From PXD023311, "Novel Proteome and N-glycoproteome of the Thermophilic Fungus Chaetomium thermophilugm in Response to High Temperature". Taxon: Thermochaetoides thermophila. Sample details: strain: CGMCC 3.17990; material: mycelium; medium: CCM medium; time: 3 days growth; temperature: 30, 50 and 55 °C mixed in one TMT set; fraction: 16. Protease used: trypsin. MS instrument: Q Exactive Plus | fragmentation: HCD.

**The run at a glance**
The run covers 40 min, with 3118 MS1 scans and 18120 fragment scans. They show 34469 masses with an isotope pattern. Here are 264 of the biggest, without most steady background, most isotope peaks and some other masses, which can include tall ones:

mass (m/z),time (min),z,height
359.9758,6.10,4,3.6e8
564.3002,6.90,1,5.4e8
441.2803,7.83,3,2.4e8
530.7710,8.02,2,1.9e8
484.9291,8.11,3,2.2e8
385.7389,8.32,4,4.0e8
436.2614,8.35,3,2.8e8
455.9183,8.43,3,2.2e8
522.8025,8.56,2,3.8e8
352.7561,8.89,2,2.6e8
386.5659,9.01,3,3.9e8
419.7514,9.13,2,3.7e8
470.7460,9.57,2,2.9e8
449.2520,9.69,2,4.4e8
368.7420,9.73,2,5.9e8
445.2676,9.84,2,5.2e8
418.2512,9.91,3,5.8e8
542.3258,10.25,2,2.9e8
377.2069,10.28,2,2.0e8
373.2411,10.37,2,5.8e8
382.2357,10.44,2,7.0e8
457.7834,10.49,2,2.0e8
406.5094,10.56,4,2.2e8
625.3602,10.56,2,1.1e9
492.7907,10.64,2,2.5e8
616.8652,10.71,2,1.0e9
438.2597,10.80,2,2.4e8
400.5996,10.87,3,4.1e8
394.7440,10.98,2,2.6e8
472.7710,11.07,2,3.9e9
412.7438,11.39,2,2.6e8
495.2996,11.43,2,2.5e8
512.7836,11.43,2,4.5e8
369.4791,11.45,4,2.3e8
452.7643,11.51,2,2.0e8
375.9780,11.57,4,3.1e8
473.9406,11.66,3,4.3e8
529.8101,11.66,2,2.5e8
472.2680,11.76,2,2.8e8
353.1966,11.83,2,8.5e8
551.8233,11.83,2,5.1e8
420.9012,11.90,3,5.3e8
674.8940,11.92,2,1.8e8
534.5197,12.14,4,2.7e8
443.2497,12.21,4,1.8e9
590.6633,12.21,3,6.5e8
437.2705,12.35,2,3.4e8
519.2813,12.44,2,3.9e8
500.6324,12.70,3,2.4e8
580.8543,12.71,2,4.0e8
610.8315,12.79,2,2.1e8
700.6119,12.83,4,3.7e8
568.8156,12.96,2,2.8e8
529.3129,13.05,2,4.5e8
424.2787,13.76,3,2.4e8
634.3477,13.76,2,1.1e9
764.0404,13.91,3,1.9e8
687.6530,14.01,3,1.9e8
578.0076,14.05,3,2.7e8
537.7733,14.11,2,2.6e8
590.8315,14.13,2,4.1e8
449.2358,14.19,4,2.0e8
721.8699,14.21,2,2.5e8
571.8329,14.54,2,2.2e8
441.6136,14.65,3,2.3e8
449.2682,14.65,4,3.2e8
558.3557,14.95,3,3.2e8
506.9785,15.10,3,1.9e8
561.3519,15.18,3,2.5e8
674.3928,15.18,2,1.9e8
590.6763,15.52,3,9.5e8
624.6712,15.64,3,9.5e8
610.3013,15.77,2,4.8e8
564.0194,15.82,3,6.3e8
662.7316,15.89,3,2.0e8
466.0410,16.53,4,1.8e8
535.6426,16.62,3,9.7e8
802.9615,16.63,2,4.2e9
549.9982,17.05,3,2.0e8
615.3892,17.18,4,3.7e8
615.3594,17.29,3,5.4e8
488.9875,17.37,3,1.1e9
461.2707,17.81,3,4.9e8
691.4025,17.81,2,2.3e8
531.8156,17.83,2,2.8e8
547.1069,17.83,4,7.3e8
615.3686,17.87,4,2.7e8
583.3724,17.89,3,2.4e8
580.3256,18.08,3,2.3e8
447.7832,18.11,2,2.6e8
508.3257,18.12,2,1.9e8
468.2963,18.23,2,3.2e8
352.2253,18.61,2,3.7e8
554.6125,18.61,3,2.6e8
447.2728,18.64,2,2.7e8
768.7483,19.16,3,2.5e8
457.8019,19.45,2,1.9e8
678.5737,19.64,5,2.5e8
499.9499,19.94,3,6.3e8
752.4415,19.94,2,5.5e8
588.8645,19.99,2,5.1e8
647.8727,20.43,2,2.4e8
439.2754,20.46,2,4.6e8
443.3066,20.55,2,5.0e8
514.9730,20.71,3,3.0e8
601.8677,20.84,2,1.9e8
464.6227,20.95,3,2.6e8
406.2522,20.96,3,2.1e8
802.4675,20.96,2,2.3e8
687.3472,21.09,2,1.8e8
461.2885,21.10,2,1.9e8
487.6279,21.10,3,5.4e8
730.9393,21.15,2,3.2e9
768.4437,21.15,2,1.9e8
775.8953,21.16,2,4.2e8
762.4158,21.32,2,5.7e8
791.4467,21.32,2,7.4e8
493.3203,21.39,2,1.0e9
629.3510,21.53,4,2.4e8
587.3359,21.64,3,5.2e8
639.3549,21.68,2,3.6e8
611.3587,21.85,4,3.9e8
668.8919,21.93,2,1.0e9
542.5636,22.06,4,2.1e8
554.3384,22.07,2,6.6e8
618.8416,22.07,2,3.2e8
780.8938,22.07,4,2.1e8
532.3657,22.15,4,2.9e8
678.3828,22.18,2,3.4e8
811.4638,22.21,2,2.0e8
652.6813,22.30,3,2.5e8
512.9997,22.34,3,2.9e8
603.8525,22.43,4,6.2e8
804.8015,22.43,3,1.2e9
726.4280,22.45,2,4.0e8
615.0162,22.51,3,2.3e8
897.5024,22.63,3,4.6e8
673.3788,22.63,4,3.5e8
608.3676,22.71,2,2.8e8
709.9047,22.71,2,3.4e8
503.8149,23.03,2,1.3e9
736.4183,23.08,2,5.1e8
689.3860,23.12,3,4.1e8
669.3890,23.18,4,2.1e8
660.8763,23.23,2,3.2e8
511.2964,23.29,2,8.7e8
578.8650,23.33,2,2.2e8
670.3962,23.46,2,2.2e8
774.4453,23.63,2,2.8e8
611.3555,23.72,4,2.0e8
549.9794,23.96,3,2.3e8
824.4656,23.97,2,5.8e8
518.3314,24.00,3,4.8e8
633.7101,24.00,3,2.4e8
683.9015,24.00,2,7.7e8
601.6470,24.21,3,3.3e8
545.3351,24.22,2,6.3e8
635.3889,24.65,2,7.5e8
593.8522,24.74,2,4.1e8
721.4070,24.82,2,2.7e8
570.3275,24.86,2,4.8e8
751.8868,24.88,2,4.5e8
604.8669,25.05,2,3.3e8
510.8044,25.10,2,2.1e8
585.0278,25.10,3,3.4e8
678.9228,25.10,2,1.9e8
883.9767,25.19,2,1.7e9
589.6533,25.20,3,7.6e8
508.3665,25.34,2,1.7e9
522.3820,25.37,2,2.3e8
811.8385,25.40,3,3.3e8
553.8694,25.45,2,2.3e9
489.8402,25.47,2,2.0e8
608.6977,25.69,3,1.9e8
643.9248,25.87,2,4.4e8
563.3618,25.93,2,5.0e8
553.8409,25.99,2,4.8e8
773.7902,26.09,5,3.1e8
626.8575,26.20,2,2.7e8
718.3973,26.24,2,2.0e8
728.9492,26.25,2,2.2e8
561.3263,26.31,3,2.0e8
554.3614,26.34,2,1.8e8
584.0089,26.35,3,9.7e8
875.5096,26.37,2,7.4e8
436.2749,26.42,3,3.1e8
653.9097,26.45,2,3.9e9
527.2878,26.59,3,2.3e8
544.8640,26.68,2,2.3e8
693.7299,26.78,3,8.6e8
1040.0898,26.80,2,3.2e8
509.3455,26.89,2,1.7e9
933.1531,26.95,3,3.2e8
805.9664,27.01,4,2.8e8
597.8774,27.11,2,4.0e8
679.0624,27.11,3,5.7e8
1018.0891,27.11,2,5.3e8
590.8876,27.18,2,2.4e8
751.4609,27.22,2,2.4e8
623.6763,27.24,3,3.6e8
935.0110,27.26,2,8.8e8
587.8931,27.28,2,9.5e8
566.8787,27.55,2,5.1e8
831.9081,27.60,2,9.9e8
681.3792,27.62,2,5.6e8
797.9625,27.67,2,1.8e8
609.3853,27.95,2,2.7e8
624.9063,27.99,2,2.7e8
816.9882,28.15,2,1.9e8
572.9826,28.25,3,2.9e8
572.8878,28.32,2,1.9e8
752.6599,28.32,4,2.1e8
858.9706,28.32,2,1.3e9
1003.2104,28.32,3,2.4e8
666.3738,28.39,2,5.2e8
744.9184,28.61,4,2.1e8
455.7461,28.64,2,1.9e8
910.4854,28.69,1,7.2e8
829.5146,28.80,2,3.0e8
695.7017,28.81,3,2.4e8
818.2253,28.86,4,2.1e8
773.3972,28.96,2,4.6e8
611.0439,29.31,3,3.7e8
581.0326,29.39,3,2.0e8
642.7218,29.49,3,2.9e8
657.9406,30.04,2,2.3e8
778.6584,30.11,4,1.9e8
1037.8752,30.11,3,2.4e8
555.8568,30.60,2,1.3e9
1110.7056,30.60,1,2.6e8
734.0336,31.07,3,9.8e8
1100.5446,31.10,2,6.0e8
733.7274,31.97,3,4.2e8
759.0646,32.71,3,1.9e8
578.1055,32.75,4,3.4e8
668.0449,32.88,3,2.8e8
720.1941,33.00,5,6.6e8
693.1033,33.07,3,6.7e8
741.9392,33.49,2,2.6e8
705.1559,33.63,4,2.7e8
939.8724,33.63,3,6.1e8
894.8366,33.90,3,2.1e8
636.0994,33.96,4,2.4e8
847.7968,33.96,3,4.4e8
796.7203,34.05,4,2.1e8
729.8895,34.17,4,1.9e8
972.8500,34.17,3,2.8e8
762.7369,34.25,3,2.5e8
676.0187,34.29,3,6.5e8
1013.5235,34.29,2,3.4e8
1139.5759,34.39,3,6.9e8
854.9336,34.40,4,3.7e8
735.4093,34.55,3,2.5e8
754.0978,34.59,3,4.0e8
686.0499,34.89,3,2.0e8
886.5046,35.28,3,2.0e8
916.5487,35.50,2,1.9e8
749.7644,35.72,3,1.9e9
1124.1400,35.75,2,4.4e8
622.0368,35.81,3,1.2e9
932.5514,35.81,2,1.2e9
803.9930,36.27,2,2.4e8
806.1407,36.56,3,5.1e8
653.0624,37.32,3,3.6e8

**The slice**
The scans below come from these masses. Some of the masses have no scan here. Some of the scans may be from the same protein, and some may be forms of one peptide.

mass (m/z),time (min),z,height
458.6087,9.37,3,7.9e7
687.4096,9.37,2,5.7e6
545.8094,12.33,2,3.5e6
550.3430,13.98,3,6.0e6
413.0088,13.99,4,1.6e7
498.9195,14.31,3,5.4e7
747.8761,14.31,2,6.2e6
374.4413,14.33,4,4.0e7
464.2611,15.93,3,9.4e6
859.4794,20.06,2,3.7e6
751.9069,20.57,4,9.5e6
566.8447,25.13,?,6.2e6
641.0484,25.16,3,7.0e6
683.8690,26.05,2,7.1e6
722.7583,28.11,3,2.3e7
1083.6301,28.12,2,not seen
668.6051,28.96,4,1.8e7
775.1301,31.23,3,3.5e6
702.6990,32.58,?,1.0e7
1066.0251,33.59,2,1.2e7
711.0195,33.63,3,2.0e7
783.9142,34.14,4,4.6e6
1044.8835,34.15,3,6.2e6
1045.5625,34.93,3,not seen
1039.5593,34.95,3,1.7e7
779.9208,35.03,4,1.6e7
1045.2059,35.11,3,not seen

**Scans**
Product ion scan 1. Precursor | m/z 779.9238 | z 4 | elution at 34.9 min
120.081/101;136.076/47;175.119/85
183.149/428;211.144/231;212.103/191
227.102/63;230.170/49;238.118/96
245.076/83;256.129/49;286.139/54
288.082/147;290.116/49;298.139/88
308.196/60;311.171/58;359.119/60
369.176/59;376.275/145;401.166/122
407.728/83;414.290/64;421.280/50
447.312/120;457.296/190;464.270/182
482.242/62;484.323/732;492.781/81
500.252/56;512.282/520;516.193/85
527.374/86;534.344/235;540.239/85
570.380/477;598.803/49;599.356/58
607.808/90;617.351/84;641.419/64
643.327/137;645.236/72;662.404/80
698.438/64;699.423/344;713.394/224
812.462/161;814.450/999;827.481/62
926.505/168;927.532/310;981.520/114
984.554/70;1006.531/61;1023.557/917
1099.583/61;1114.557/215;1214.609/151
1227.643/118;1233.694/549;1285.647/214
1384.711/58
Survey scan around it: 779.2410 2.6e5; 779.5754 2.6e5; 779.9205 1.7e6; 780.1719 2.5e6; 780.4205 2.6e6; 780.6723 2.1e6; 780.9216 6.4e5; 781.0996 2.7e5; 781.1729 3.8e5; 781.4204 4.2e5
ID: [TMT6plex]-NLIEDLGDDAVMGTPIPIPNVNDPVLR
Est. probability: 0.90
Labelled peaks: y1 (175.119), y4 (484.323), y5 (599.356), y6 (713.394), y7 (812.462), y8 (926.505), y9 (1023.557), y9++ (512.282), y11 (1233.694), y11++ (617.351), b2 (457.296), b3 (570.380), b4 (699.423), b5 (814.450), b6 (927.532), b7 (984.554), b8 (1099.583), b9 (1214.609), b10 (1285.647), b11 (1384.711), y9-NH3 (1006.531), PI-CO internal (183.149), PI internal (211.144), PN internal (212.103), GTP-H2O internal (238.118), ED internal (245.076), GTP internal (256.129), DLG internal (286.139), GDD internal (288.082), MGT internal (290.116), PIP internal (308.196), PNV internal (311.171), GDDA internal (359.119), DLGD internal (401.166), PIPI internal (421.280), PNVND internal (540.239), whole tag (230.170)

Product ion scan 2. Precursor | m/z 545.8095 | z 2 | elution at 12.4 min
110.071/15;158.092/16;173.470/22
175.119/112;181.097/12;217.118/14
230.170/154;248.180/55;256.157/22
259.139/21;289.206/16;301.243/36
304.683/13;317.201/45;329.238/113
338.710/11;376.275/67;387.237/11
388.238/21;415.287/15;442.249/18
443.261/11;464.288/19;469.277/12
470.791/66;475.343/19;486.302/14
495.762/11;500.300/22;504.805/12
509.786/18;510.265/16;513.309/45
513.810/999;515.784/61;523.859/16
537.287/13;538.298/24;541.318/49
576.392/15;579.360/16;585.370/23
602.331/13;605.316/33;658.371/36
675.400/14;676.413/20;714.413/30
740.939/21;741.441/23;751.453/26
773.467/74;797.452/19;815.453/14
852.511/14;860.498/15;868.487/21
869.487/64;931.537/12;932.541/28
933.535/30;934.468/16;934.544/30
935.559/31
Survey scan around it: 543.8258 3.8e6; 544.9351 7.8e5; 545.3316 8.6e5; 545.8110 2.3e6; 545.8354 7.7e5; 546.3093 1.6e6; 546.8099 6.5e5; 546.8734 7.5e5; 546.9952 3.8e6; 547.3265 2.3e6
ID: [TMT6plex]-M[Oxidation]EVPLTR
Est. probability: 0.90
Labelled peaks: y1 (175.119), y4 (486.302), y5 (585.370), y6 (714.413), b3 (605.316), b5 (815.453), y1-NH3 (158.092), y2-NH3 (259.139), y4-NH3 (469.277), b2-CH4SO (442.249), b3-CH4SO (541.318), b5-CH4SO (751.453), precursor-CH4SO++ (513.810), whole tag (230.170)

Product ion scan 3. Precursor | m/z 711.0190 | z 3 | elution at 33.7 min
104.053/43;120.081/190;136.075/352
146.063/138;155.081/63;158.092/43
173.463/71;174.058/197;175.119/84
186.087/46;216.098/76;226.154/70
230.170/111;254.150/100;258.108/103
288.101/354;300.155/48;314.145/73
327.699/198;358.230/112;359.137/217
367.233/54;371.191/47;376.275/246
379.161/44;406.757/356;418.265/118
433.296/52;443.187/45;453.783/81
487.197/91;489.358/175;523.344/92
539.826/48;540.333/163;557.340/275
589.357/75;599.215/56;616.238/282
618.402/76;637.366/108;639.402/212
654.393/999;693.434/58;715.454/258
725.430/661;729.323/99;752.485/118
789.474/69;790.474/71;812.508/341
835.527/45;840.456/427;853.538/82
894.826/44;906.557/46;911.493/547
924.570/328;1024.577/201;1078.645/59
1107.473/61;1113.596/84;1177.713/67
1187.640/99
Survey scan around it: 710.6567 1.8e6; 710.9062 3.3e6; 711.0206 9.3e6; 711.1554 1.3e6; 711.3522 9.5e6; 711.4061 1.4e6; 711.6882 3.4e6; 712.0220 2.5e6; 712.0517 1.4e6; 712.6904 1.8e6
ID: [Acetyl]-MNAQELSQYLADAPPSVVR
Est. probability: 0.99
Labelled peaks: y1 (175.119), y5 (557.340), y6 (654.393), y6++ (327.699), y7 (725.430), y8 (840.456), y9 (911.493), y10 (1024.577), y11 (1187.640), b1 (174.058), b2 (288.101), b3 (359.137), b4 (487.197), b5 (616.238), b6 (729.323), b9 (1107.473), y1-NH3 (158.092), y6-NH3 (637.366), b5-NH3 (599.215), a1 (146.063), NA internal (186.087), SQ internal (216.098), QE internal (258.108), LAD internal (300.155), NAQ internal (314.145), QEL internal (371.191), SQY internal (379.161), NAQE internal (443.187), imm. M (104.053), imm. Y (136.075)

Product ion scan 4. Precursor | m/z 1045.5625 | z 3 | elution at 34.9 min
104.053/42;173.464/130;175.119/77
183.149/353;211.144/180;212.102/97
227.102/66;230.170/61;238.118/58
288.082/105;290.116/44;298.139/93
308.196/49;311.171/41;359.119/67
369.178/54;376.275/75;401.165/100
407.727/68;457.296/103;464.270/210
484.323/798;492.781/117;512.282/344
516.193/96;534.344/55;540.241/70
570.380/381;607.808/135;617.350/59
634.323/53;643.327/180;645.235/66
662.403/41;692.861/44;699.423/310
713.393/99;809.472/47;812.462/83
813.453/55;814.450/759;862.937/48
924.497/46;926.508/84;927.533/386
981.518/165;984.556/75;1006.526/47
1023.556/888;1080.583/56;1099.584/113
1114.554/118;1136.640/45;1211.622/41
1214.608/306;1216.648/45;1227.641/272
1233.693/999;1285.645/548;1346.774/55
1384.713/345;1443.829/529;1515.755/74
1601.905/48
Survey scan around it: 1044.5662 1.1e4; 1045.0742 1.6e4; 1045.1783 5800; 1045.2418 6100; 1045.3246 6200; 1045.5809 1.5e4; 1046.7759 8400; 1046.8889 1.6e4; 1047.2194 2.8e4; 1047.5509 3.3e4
ID: [TMT6plex]-NLIEDLGDDAVM[Oxidation]GTPIPIPNVNDPVLR with an M+2 precursor
Est. probability: 0.90
Labelled peaks: y1 (175.119), y4 (484.323), y6 (713.393), y7 (812.462), y8 (926.508), y9 (1023.556), y9++ (512.282), y10 (1136.640), y11 (1233.693), y11++ (617.350), y12 (1346.774), y13 (1443.829), y15 (1601.905), y17++ (924.497), b2 (457.296), b3 (570.380), b4 (699.423), b5 (814.450), b6 (927.533), b7 (984.556), b8 (1099.584), b9 (1214.608), b10 (1285.645), b11 (1384.713), y9-NH3 (1006.526), PI-CO internal (183.149), PI internal (211.144), PN internal (212.102), GDD internal (288.082), PIP internal (308.196), PNV internal (311.171), GDDA internal (359.119), DLGD internal (401.165), PNVND internal (540.241), imm. M (104.053), whole tag (230.170)

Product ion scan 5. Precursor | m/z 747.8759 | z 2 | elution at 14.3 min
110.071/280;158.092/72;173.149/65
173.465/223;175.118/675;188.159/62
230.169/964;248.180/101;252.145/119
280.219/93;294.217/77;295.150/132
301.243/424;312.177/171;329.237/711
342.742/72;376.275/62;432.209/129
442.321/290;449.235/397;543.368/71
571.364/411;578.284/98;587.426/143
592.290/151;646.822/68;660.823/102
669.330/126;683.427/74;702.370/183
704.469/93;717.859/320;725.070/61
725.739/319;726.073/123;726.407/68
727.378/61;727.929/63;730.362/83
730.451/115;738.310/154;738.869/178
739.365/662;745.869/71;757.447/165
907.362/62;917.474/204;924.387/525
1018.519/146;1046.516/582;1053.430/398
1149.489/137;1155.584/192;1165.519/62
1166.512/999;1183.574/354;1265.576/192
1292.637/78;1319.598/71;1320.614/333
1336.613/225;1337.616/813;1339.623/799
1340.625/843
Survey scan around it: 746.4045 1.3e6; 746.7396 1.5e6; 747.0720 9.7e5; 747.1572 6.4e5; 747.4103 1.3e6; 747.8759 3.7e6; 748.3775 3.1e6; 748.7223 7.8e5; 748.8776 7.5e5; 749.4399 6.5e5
ID: [TMT6plex]-VIEWC[Carbamidomethyl]EHHR
Est. probability: 0.99
Labelled peaks: y1 (175.118), y2 (312.177), y3 (449.235), y4 (578.284), y5 (738.310), y6 (924.387), y7 (1053.430), y8 (1166.512), b1 (329.237), b2 (442.321), b3 (571.364), b4 (757.447), b5 (917.474), b6 (1046.516), b7 (1183.574), b7++ (592.290), b8++ (660.823), y1-NH3 (158.092), y2-NH3 (295.150), y3-NH3 (432.209), y6-NH3 (907.362), y8-NH3 (1149.489), a1 (301.243), a3 (543.368), a6 (1018.519), a7 (1155.584), precursor-H2O++ (738.869), precursor-NH3++ (739.365), imm. H (110.071), whole tag (230.169)

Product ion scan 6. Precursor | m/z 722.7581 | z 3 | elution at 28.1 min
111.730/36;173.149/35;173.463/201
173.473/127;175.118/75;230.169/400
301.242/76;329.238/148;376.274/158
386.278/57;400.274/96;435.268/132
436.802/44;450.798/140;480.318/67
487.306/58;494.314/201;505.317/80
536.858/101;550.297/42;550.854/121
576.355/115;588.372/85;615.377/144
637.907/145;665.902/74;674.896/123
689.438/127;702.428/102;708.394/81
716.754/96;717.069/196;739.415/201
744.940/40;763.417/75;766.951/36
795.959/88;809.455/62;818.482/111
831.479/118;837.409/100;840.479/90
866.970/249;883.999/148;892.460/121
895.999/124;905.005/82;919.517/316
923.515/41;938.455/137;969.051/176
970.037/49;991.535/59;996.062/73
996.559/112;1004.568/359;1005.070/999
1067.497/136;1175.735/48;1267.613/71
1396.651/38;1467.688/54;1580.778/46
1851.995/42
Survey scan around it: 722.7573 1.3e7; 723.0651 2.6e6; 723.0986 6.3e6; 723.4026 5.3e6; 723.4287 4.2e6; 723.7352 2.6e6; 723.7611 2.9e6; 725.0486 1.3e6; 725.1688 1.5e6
ID: [TMT6plex]-VASFEEVK[TMT6plex]EIAEK[TMT6plex]
Est. probability: 0.99
Labelled peaks: y1 (376.274), y2 (505.317), y3 (576.355), y4 (689.438), y5 (818.482), y6 (1175.735), y6++ (588.372), y7++ (637.907), y8++ (702.428), y9++ (766.951), y10++ (840.479), y11++ (883.999), y12++ (919.517), b1 (329.238), b2 (400.274), b3 (487.306), b5 (763.417), b6 (892.460), b7 (991.535), b8++ (674.896), b9++ (739.415), b10++ (795.959), b11++ (831.479), b12++ (895.999), a1 (301.242), precursor-H2O+++ (716.754), whole tag (230.169)

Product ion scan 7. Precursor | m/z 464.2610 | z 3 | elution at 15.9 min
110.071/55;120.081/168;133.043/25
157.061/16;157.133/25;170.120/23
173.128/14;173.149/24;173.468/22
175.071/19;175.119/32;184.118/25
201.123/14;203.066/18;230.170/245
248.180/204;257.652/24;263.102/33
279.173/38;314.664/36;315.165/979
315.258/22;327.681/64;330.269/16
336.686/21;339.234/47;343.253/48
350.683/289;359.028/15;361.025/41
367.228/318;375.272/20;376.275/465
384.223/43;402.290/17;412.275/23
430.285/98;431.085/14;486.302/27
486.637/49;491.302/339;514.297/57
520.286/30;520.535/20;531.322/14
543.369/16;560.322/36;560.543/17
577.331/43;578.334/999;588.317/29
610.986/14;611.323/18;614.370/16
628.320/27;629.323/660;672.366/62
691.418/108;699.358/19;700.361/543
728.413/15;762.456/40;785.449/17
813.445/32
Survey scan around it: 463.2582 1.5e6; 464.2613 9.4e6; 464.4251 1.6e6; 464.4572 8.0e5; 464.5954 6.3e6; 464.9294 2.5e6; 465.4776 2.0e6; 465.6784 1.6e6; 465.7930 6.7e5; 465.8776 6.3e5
ID: [TMT6plex]-HFN[Deamidated]ALSDK[TMT6plex]
Est. probability: 0.99
Labelled peaks: y1 (376.275), y2 (491.302), y3 (578.334), y4 (691.418), y5 (762.456), b1 (367.228), b1++ (184.118), b2 (514.297), b2++ (257.652), b3 (629.323), b3++ (315.165), b4 (700.361), b4++ (350.683), b5 (813.445), y3-H2O (560.322), a1 (339.234), a2 (486.302), a4 (672.366), a5 (785.449), LS-CO internal (173.128), SD-CO internal (175.071), LS internal (201.123), SD internal (203.066), FN[Deamidated] internal (263.102), imm. H (110.071), imm. F (120.081), whole tag (230.170)

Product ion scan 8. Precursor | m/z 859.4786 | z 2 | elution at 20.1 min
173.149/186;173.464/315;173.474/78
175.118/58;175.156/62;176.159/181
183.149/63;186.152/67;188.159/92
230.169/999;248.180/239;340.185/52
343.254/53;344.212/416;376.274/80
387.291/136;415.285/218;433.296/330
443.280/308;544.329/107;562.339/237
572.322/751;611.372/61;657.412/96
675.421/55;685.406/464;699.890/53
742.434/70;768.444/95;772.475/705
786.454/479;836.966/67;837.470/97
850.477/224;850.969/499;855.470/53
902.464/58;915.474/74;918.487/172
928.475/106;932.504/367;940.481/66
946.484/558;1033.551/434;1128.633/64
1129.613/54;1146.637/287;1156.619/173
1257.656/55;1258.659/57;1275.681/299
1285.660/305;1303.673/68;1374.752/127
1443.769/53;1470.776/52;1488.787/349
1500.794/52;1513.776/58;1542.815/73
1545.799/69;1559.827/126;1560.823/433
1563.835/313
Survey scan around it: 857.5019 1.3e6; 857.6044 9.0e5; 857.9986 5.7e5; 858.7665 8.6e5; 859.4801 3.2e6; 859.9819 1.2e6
ID: unassigned

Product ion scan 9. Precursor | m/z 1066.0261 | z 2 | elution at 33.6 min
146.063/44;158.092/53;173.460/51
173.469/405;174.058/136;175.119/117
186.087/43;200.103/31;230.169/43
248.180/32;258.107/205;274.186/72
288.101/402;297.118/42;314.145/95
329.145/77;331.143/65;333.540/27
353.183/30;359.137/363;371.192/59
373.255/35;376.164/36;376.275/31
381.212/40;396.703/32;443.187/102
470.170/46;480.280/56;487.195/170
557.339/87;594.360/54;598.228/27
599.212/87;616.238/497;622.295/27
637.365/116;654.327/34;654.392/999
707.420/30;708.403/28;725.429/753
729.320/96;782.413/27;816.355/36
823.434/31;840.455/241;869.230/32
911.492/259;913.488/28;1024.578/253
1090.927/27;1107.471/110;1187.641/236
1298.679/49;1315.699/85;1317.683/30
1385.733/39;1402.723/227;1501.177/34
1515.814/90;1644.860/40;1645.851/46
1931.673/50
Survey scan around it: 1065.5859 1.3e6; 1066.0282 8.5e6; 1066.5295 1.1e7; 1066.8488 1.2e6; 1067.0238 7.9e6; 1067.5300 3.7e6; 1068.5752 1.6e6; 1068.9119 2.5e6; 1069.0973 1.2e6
Same neutral mass as scan 3, in a different charge state and at about the same time. Shared peaks include that scan's y1, y5, y6, y7, y8, y9, y10 and y11.
ID: [Acetyl]-MNAQELSQYLADAPPSVVR
Est. probability: 0.99
Labelled peaks: y1 (175.119), y2 (274.186), y3 (373.255), y5 (557.339), y6 (654.392), y7 (725.429), y8 (840.455), y9 (911.492), y10 (1024.578), y11 (1187.641), y12 (1315.699), y13 (1402.723), y14 (1515.814), y15 (1644.860), b1 (174.058), b2 (288.101), b3 (359.137), b4 (487.195), b5 (616.238), b6 (729.320), b7 (816.355), b9 (1107.471), y1-NH3 (158.092), y6-NH3 (637.365), y7-H2O (707.420), y7-NH3 (708.403), y8-NH3 (823.434), y12-NH3 (1298.679), b4-NH3 (470.170), b5-H2O (598.228), b5-NH3 (599.212), a1 (146.063), a3 (331.143), NA internal (186.087), AQ internal (200.103), QE internal (258.107), NAQ internal (314.145), AQE internal (329.145), APPS internal (353.183), QEL internal (371.192), PPSV internal (381.212), NAQE internal (443.187), PPSVV internal (480.280), y15 isotope (1645.851)

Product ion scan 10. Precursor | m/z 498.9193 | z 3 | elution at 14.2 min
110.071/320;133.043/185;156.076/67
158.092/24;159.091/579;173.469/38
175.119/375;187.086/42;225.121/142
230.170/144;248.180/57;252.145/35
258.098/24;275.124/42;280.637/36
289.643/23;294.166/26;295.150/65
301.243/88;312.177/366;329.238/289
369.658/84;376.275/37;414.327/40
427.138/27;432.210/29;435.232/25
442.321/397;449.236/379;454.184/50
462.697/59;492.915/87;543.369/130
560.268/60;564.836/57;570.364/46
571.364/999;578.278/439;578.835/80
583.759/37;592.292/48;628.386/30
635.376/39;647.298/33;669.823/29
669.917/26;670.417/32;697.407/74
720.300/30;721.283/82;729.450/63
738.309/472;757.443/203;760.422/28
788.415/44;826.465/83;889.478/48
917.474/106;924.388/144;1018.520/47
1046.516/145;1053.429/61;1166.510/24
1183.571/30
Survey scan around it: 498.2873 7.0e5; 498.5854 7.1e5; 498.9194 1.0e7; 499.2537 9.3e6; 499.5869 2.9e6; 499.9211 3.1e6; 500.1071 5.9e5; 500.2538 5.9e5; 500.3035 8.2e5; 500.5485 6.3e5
The same neutral mass as scan 5, at another charge and at about the same time. The peaks in common include scan 5's y1, y2, y3, y4, y5, y6, y7 and y8.
ID: [TMT6plex]-VIEWC[Carbamidomethyl]EHHR
Est. probability: 0.99
Labelled peaks: y1 (175.119), y2 (312.177), y3 (449.236), y3++ (225.121), y4 (578.278), y4++ (289.643), y5 (738.309), y5++ (369.658), y6 (924.388), y6++ (462.697), y7 (1053.429), y8 (1166.510), y8++ (583.759), b1 (329.238), b2 (442.321), b3 (571.364), b4 (757.443), b5 (917.474), b6 (1046.516), b7 (1183.571), b7++ (592.292), y1-NH3 (158.092), y2-H2O (294.166), y2-NH3 (295.150), y3-NH3 (432.210), y4-H2O (560.268), y4-H2O++ (280.637), y5-H2O (720.300), y5-NH3 (721.283), y6-NH3++ (454.184), a1 (301.243), a2 (414.327), a3 (543.369), a4 (729.450), a5 (889.478), a6 (1018.520), precursor-H2O+++ (492.915), HH internal (275.124), C[Carbamidomethyl]EH internal (427.138), imm. H (110.071), imm. C(cam) (133.043), imm. W (159.091), whole tag (230.170)

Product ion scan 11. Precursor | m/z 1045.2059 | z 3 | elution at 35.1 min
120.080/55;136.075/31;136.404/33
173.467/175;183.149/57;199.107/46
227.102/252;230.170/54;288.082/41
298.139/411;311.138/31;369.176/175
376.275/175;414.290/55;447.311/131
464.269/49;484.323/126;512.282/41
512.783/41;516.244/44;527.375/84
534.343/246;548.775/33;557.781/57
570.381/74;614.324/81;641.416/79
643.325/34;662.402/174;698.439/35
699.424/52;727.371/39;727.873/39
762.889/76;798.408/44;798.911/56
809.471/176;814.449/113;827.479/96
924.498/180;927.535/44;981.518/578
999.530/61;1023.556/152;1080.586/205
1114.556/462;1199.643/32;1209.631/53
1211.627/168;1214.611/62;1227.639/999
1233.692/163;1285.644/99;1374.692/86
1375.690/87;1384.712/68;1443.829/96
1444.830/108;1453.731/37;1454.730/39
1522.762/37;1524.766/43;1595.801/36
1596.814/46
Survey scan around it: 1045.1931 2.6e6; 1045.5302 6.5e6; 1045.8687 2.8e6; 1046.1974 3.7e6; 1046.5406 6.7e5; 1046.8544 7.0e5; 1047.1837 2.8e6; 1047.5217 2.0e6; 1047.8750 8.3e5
ID: [TMT6plex]-NLIEDLGDDAVM[Oxidation]GTPIPIPNVNDPVLR with an M+1 precursor
Est. probability: 0.70
Close rivals: anything else - 0.30
Labelled peaks: y4 (484.323), y9 (1023.556), y9++ (512.282), y11 (1233.692), y13 (1443.829), y17++ (924.498), b3 (570.381), b4 (699.424), b5 (814.449), b6 (927.535), b9 (1214.611), b10 (1285.644), b11 (1384.712), b13-CH4SO (1524.766), whole tag (230.170), y9++ isotope (512.783), y13 isotope (1444.830)

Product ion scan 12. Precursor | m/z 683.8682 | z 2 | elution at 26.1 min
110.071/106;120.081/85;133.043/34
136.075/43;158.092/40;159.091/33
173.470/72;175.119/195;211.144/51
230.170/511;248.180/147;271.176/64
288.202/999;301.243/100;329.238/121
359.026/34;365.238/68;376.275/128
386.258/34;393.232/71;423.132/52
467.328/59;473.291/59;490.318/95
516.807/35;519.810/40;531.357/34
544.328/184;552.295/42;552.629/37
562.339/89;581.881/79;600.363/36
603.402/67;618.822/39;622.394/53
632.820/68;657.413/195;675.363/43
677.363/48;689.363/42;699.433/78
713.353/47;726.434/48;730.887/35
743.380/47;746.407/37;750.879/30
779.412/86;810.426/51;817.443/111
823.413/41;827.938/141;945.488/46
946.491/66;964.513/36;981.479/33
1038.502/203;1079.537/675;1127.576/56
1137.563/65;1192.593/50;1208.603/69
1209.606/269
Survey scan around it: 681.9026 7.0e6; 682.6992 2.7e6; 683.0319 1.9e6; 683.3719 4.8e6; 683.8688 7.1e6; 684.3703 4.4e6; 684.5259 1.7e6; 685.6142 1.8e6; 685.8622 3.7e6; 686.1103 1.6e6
ID: [TMT6plex]-VGSAIC[Carbamidomethyl]FDLR
Est. probability: 0.99
Labelled peaks: y1 (175.119), y2 (288.202), y6 (823.413), y8 (981.479), y9 (1038.502), b1 (329.238), b2 (386.258), b3 (473.291), b4 (544.328), b5 (657.413), b6 (817.443), b7 (964.513), b8 (1079.537), y1-NH3 (158.092), y2-NH3 (271.176), a1 (301.243), precursor-NH3++ (675.363), C[Carbamidomethyl]FD internal (423.132), imm. F (120.081), imm. C(cam) (133.043), whole tag (230.170)

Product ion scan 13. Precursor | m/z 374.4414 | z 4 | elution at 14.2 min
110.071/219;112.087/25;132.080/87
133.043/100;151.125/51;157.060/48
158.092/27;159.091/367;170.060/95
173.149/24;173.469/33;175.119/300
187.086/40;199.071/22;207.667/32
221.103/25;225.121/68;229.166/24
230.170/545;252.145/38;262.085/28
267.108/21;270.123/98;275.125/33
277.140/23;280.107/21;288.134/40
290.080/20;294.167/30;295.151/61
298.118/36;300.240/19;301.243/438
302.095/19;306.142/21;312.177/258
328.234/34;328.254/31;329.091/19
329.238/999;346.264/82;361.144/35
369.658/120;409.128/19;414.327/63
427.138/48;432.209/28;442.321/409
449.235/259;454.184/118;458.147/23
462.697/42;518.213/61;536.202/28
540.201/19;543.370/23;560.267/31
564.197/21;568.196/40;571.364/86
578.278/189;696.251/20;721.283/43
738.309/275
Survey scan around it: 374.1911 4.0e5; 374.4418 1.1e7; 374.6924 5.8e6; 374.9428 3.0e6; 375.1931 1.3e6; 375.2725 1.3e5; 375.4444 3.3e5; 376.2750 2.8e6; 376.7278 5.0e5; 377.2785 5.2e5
The same neutral mass as scan 10, in a different charge state and at about the same time. Recurring here: that scan's y1, y2, y3, y3++, y4, y5, y5++ and y6++.
ID: [TMT6plex]-VIEWC[Carbamidomethyl]EHHR
Est. probability: 0.99
Labelled peaks: y1 (175.119), y2 (312.177), y3 (449.235), y3++ (225.121), y4 (578.278), y5 (738.309), y5++ (369.658), y6++ (462.697), b1 (329.238), b2 (442.321), b3 (571.364), y1-NH3 (158.092), y2-H2O (294.167), y2-NH3 (295.151), y3-NH3 (432.209), y4-H2O (560.267), y5-NH3 (721.283), y5-NH3++ (361.144), y6-NH3++ (454.184), y7-H2O++ (518.213), a1 (301.243), a2 (414.327), a3 (543.370), C[Carbamidomethyl]E-CO internal (262.085), EH internal (267.108), HH internal (275.125), C[Carbamidomethyl]E internal (290.080), C[Carbamidomethyl]EH-H2O internal (409.128), C[Carbamidomethyl]EH internal (427.138), C[Carbamidomethyl]EHH internal (564.197), imm. H (110.071), imm. R-NH3 (112.087), imm. C(cam) (133.043), imm. W (159.091), whole tag (230.170)

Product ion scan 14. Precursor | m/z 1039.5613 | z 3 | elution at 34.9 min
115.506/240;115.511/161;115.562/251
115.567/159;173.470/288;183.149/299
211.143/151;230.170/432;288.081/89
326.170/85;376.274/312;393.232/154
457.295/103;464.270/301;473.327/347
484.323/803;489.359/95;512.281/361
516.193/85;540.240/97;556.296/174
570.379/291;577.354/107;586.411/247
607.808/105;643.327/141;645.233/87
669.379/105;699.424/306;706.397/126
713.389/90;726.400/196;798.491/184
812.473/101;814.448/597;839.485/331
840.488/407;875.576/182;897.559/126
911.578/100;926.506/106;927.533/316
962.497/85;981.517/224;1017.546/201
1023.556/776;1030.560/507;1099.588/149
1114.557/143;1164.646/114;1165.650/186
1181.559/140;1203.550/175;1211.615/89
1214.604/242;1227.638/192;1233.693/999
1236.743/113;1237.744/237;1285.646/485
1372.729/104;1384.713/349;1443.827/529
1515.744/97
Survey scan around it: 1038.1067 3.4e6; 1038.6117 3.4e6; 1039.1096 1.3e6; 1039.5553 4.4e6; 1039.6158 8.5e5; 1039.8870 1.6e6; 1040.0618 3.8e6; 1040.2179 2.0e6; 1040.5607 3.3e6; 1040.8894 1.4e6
The same neutral mass as scan 1, at another charge and at about the same time. The peaks in common include that scan's b10, b11, y4, y6, y8, y9, y9++ and y11.
ID: [TMT6plex]-NLIEDLGDDAVMGTPIPIPNVNDPVLR
Est. probability: 0.90
Labelled peaks: y4 (484.323), y6 (713.389), y8 (926.506), y9 (1023.556), y9++ (512.281), y11 (1233.693), y13 (1443.827), b2 (457.295), b3 (570.379), b4 (699.424), b5 (814.448), b6 (927.533), b8 (1099.588), b9 (1214.604), b10 (1285.646), b11 (1384.713), b12 (1515.744), PI-CO internal (183.149), PI internal (211.143), GDD internal (288.081), PNVND internal (540.240), whole tag (230.170)

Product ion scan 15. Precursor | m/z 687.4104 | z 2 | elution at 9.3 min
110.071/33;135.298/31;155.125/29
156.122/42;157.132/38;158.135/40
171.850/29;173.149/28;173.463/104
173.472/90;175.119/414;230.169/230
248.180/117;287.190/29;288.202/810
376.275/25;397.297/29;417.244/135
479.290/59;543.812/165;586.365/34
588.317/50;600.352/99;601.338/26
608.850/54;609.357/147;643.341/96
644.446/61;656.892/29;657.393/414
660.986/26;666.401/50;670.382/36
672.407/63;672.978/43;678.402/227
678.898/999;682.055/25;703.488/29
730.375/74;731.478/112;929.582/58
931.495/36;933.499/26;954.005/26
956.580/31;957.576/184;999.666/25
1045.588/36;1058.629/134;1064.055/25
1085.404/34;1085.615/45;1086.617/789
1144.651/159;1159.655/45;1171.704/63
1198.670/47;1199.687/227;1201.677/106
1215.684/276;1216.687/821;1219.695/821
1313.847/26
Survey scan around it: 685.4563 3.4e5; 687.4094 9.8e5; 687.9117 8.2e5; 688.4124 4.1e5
ID: [TMT6plex]-GK[TMT6plex]SPEEIR
Est. probability: 0.99
Labelled peaks: y1 (175.119), y2 (288.202), y3 (417.244), y5 (643.341), y6 (730.375), b1 (287.190), b2 (644.446), b3 (731.478), b5 (957.576), b5++ (479.290), b6 (1086.617), b6++ (543.812), b7++ (600.352), a3 (703.488), a5 (929.582), precursor-H2O++ (678.402), precursor-NH3++ (678.898), whole tag (230.169)

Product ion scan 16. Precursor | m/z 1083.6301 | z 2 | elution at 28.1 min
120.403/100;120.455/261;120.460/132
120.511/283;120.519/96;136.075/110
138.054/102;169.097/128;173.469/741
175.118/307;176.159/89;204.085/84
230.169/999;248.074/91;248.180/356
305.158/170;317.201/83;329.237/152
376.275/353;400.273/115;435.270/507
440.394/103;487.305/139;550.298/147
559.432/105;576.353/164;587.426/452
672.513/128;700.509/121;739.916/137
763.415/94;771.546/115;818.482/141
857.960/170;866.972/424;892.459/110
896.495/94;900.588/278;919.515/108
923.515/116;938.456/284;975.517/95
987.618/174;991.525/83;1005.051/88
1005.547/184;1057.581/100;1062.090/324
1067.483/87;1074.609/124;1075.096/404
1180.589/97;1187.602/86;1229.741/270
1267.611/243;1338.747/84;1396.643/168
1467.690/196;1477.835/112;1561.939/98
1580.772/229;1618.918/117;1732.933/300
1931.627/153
Same neutral mass as scan 6, at another charge and at about the same time. Recurring here: that scan's b3, b5, b6, b7, y1, y3, y5 and y12++.
ID: [TMT6plex]-VASFEEVK[TMT6plex]EIAEK[TMT6plex]
Est. probability: 0.90
Labelled peaks: y1 (376.275), y3 (576.353), y5 (818.482), y12++ (919.515), b1 (329.237), b2 (400.273), b3 (487.305), b5 (763.415), b6 (892.459), b7 (991.525), b9 (1477.835), whole tag (230.169)

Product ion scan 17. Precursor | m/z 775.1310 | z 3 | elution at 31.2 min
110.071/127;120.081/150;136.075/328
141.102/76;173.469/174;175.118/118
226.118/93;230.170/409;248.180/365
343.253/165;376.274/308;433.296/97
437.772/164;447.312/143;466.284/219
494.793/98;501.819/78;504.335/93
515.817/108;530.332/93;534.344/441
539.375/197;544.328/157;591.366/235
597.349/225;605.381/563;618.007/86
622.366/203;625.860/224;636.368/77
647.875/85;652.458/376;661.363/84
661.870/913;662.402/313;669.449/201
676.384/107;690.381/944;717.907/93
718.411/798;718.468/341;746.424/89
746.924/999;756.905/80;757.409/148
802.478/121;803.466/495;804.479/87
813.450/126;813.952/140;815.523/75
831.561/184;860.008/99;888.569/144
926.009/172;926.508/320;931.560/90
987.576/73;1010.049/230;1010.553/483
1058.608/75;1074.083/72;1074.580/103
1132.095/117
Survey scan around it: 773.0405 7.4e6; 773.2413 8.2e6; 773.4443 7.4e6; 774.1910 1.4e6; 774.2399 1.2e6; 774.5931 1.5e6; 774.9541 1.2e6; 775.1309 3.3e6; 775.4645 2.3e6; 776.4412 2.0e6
ID: [TMT6plex]-K[TMT6plex]TAD[Carbamidomethyl]GVYELLIASAK[TMT6plex]
Est. probability: 0.40
Close rivals: [TMT6plex]-K[TMT6plex]TADGVYE[Carbamidomethyl]LLIASAK[TMT6plex] - 0.25; anything else - 0.35
Same sequence; the site is what is uncertain.
Labelled peaks under the best match: y1 (376.274), y2 (447.312), y3 (534.344), y4 (605.381), y5 (718.468), b4 (931.560), b4++ (466.284), b5++ (494.793), b6++ (544.328), b7++ (625.860), b8++ (690.381), b9++ (746.924), b10++ (803.466), b11++ (860.008), imm. Y (136.075), whole tag (230.170)

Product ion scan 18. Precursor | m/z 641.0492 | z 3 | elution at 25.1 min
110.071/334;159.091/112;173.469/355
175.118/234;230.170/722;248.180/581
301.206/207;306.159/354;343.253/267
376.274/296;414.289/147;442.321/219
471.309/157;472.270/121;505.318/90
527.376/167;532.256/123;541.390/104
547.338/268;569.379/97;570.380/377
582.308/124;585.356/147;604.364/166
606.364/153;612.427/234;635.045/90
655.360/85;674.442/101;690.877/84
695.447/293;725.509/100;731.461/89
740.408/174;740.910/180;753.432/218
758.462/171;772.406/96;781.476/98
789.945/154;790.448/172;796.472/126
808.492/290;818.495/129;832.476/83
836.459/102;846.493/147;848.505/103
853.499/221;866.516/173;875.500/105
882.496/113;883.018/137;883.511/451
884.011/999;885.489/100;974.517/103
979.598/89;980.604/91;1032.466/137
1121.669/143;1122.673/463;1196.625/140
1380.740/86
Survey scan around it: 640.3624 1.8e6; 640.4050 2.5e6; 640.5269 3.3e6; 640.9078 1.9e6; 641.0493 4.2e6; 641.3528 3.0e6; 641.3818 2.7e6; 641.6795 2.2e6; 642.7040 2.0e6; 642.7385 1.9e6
ID: [TMT6plex]-LVVAIGSYK[TMT6plex]PEMR
Est. probability: 0.99
Labelled peaks: y1 (175.118), y2 (306.159), y4 (532.256), y8 (1196.625), y9++ (655.360), y10 (1380.740), y10++ (690.877), y11++ (740.408), y12++ (789.945), b1 (343.253), b2 (442.321), b3 (541.390), b4 (612.427), b5 (725.509), b9++ (695.447), b11++ (808.492), precursor-H2O+++ (635.045), whole tag (230.170), y11++ isotope (740.910), y12++ isotope (790.448)
Looks chimeric with: [TMT6plex]-AILFTEK[TMT6plex], 2+, precursor 640.40. Ions: y1 (376.274), b2 (414.289), y2 (505.318), b3 (527.376), y3 (606.364), b4 (674.442), y4 (753.432), y5 (866.516), y6 (979.598)

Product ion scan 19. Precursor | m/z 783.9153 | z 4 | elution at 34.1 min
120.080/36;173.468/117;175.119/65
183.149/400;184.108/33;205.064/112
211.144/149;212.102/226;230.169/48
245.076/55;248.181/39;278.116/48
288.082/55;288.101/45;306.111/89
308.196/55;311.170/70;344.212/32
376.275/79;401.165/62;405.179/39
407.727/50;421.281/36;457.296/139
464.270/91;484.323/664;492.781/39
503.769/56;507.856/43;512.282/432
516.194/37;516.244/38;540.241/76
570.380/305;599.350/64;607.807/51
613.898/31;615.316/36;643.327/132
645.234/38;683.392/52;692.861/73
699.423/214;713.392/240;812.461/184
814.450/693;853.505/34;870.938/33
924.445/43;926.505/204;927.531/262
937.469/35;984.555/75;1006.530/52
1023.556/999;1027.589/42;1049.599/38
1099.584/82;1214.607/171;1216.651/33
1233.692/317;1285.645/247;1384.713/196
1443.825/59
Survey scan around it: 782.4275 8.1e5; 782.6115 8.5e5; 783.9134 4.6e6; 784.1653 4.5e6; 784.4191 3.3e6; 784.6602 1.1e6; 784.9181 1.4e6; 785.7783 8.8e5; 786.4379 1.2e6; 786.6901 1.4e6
Against scan 1, the neutral mass is about 15.97 Da heavier. Recurring here: scan 1's y4, y5, y6, y7, y8, y9, y9++ and y11.
ID: [TMT6plex]-NLIEDLGDDAVM[Oxidation]GTPIPIPNVNDPVLR
Est. probability: 0.99
Labelled peaks: y1 (175.119), y4 (484.323), y5 (599.350), y6 (713.392), y7 (812.461), y8 (926.505), y9 (1023.556), y9++ (512.282), y11 (1233.692), y13 (1443.825), b1 (344.212), b2 (457.296), b3 (570.380), b4 (699.423), b5 (814.450), b6 (927.531), b7 (984.555), b8 (1099.584), b9 (1214.607), b10 (1285.645), b11 (1384.713), y9-NH3 (1006.530), y9-NH3++ (503.769), PI-CO internal (183.149), PN-CO internal (184.108), M[Oxidation]G internal (205.064), PI internal (211.144), PN internal (212.102), ED internal (245.076), GDD internal (288.082), M[Oxidation]GT-H2O internal (288.101), M[Oxidation]GT internal (306.111), PIP internal (308.196), PNV internal (311.170), DLGD internal (401.165), VM[Oxidation]GT internal (405.179), PIPI internal (421.281), PNVND internal (540.241), whole tag (230.169)

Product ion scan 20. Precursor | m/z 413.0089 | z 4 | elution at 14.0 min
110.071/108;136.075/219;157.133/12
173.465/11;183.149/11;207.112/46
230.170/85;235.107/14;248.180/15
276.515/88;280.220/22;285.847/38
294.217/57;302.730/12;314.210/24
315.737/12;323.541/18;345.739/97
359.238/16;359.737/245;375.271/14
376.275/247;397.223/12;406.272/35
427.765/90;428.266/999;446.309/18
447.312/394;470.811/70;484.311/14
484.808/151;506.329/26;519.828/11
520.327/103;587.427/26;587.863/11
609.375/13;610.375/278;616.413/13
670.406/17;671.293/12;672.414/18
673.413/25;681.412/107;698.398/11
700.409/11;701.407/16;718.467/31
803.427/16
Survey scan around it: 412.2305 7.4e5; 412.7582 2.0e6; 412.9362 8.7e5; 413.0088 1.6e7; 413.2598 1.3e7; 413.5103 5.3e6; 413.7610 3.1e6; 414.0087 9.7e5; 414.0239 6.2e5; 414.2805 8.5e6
ID: [TMT6plex]-K[TMT6plex]MHLAYAK[TMT6plex]
Est. probability: 0.99
Labelled peaks: y1 (376.275), y2 (447.312), y3 (610.375), y4 (681.412), b1 (587.427), b1++ (294.217), b2 (718.467), b2++ (359.737), b3++ (428.266), b3+++ (285.847), b4++ (484.808), b4+++ (323.541), b5++ (520.327), AY-CO internal (207.112), AY internal (235.107), imm. H (110.071), imm. Y (136.075), whole tag (230.170)

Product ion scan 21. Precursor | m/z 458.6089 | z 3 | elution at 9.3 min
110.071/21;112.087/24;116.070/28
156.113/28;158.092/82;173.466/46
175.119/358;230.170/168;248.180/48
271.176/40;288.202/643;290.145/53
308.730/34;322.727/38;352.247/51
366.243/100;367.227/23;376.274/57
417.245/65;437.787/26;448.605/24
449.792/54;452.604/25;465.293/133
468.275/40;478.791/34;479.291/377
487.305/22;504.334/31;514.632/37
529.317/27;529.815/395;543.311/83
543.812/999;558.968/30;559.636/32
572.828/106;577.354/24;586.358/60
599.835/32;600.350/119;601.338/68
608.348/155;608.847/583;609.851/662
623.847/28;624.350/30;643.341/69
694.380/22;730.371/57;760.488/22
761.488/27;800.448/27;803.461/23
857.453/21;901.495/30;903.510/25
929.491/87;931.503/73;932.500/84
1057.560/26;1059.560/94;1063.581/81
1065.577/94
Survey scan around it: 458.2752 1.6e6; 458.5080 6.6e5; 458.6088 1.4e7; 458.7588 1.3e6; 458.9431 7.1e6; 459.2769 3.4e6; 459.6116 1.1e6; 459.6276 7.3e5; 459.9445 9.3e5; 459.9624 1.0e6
The same neutral mass as scan 15, at another charge and at about the same time. The peaks in common include scan 15's b5++, b6++, b7++, y1, y2, y3, y5 and y6.
ID: [TMT6plex]-GK[TMT6plex]SPEEIR
Est. probability: 0.98
Labelled peaks: y1 (175.119), y2 (288.202), y3 (417.245), y5 (643.341), y6 (730.371), b2++ (322.727), b3++ (366.243), b5++ (479.291), b6++ (543.812), b7++ (600.350), y1-NH3 (158.092), y2-NH3 (271.176), precursor-H2O+++ (452.604), imm. R-NH3 (112.087), whole tag (230.170)

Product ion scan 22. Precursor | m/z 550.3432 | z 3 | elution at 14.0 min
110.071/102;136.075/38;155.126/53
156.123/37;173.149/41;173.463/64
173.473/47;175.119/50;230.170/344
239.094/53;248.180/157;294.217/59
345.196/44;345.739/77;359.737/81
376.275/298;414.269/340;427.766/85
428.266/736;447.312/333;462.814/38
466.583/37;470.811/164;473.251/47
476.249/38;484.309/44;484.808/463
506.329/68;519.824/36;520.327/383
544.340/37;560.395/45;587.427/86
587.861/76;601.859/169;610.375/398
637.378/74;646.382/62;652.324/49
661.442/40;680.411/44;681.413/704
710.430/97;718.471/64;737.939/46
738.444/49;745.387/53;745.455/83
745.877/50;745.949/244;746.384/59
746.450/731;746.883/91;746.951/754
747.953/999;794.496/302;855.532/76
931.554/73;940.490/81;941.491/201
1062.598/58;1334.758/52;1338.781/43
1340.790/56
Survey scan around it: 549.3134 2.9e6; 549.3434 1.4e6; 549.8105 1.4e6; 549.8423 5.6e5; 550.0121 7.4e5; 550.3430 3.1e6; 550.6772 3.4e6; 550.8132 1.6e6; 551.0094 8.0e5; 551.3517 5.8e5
The same neutral mass as scan 20, in a different charge state and at about the same time. Shared peaks include scan 20's b2++, b3++, b4++, b5++, y1, y2, y3 and y4.
ID: [TMT6plex]-K[TMT6plex]MHLAYAK[TMT6plex]
Est. probability: 0.99
Labelled peaks: y1 (376.275), y2 (447.312), y3 (610.375), y4 (681.413), y5 (794.496), y6 (931.554), y7 (1062.598), b1 (587.427), b1++ (294.217), b2 (718.471), b2++ (359.737), b3 (855.532), b3++ (428.266), b4++ (484.808), b5++ (520.327), b6++ (601.859), b7++ (637.378), precursor-H2O+++ (544.340), imm. H (110.071), imm. Y (136.075), whole tag (230.170)

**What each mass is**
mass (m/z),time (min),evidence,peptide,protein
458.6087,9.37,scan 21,[TMT6plex]-GK[TMT6plex]SPEEIR,E3 ubiquitin ligase complex SCF subunit (G0S6W5)
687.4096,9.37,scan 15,[TMT6plex]-GK[TMT6plex]SPEEIR,E3 ubiquitin ligase complex SCF subunit (G0S6W5)
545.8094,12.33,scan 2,[TMT6plex]-M[Oxidation]EVPLTR,Nitrilase-like protein (G0S9F5)
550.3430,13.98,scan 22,[TMT6plex]-K[TMT6plex]MHLAYAK[TMT6plex],Dipeptidyl peptidase 3 (G0S0D1)
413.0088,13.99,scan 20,[TMT6plex]-K[TMT6plex]MHLAYAK[TMT6plex],Dipeptidyl peptidase 3 (G0S0D1)
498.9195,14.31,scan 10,[TMT6plex]-VIEWC[Carbamidomethyl]EHHR,E3 ubiquitin ligase complex SCF subunit (G0S6W5)
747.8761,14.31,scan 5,[TMT6plex]-VIEWC[Carbamidomethyl]EHHR,E3 ubiquitin ligase complex SCF subunit (G0S6W5)
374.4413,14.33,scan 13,[TMT6plex]-VIEWC[Carbamidomethyl]EHHR,E3 ubiquitin ligase complex SCF subunit (G0S6W5)
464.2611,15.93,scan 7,[TMT6plex]-HFN[Deamidated]ALSDK[TMT6plex],Dipeptidyl peptidase 3 (G0S0D1)
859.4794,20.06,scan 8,no label,-
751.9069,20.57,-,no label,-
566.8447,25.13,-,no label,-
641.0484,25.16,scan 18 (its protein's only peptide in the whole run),[TMT6plex]-LVVAIGSYK[TMT6plex]PEMR,Ornithine cyclodeaminase-like protein (G0SAJ7) (rests on one peptide)
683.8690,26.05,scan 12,[TMT6plex]-VGSAIC[Carbamidomethyl]FDLR,Nitrilase-like protein (G0S9F5)
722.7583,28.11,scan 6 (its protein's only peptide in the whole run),[TMT6plex]-VASFEEVK[TMT6plex]EIAEK[TMT6plex],Thiosulfate sulfurtransferase-like protein (G0SAW7) (rests on one peptide)
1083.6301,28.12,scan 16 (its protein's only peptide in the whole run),[TMT6plex]-VASFEEVK[TMT6plex]EIAEK[TMT6plex],Thiosulfate sulfurtransferase-like protein (G0SAW7) (rests on one peptide)
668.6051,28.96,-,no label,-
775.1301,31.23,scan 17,[TMT6plex]-K[TMT6plex]TAD[Carbamidomethyl]GVYELLIASAK[TMT6plex] (only a guess),"Dipeptidyl peptidase 3 (G0S0D1), if the peptide is right"
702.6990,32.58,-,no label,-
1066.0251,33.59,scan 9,[Acetyl]-MNAQELSQYLADAPPSVVR,Dipeptidyl peptidase 3 (G0S0D1)
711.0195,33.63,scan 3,[Acetyl]-MNAQELSQYLADAPPSVVR,Dipeptidyl peptidase 3 (G0S0D1)
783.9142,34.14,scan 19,[TMT6plex]-NLIEDLGDDAVM[Oxidation]GTPIPIPNVNDPVLR,E3 ubiquitin ligase complex SCF subunit (G0S6W5)
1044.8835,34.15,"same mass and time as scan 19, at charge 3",[TMT6plex]-NLIEDLGDDAVM[Oxidation]GTPIPIPNVNDPVLR,E3 ubiquitin ligase complex SCF subunit (G0S6W5)
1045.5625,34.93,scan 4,[TMT6plex]-NLIEDLGDDAVM[Oxidation]GTPIPIPNVNDPVLR with an M+2 precursor,E3 ubiquitin ligase complex SCF subunit (G0S6W5)
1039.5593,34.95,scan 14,[TMT6plex]-NLIEDLGDDAVMGTPIPIPNVNDPVLR,E3 ubiquitin ligase complex SCF subunit (G0S6W5)
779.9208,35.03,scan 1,[TMT6plex]-NLIEDLGDDAVMGTPIPIPNVNDPVLR,E3 ubiquitin ligase complex SCF subunit (G0S6W5)
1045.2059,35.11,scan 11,[TMT6plex]-NLIEDLGDDAVM[Oxidation]GTPIPIPNVNDPVLR with an M+1 precursor (uncertain),"E3 ubiquitin ligase complex SCF subunit (G0S6W5), if the peptide is right"

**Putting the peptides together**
- Scans 1, 4, 5, 10, 13, 14, 15, 19 and 21: 3 peptides of E3 ubiquitin ligase complex SCF subunit (CTHT_0027110, G0S6W5, Chaetomium thermophilum). These scans cover residues 34-60, 62-70 and 134-141 of its 168 residues. Scan 11 may belong here too.
- Scans 2 and 12: 2 peptides of Nitrilase-like protein (CTHT_0045700, G0S9F5, Chaetomium thermophilum). These scans cover residues 119-128 and 231-237 of its 245 residues.
- Scans 3, 7, 9, 20 and 22: 3 peptides of Dipeptidyl peptidase 3 (CTHT_0009590, G0S0D1, Chaetomium thermophilum). These scans cover residues 1-19, 25-32 and 275-282 of its 717 residues. Scan 17 may belong here too.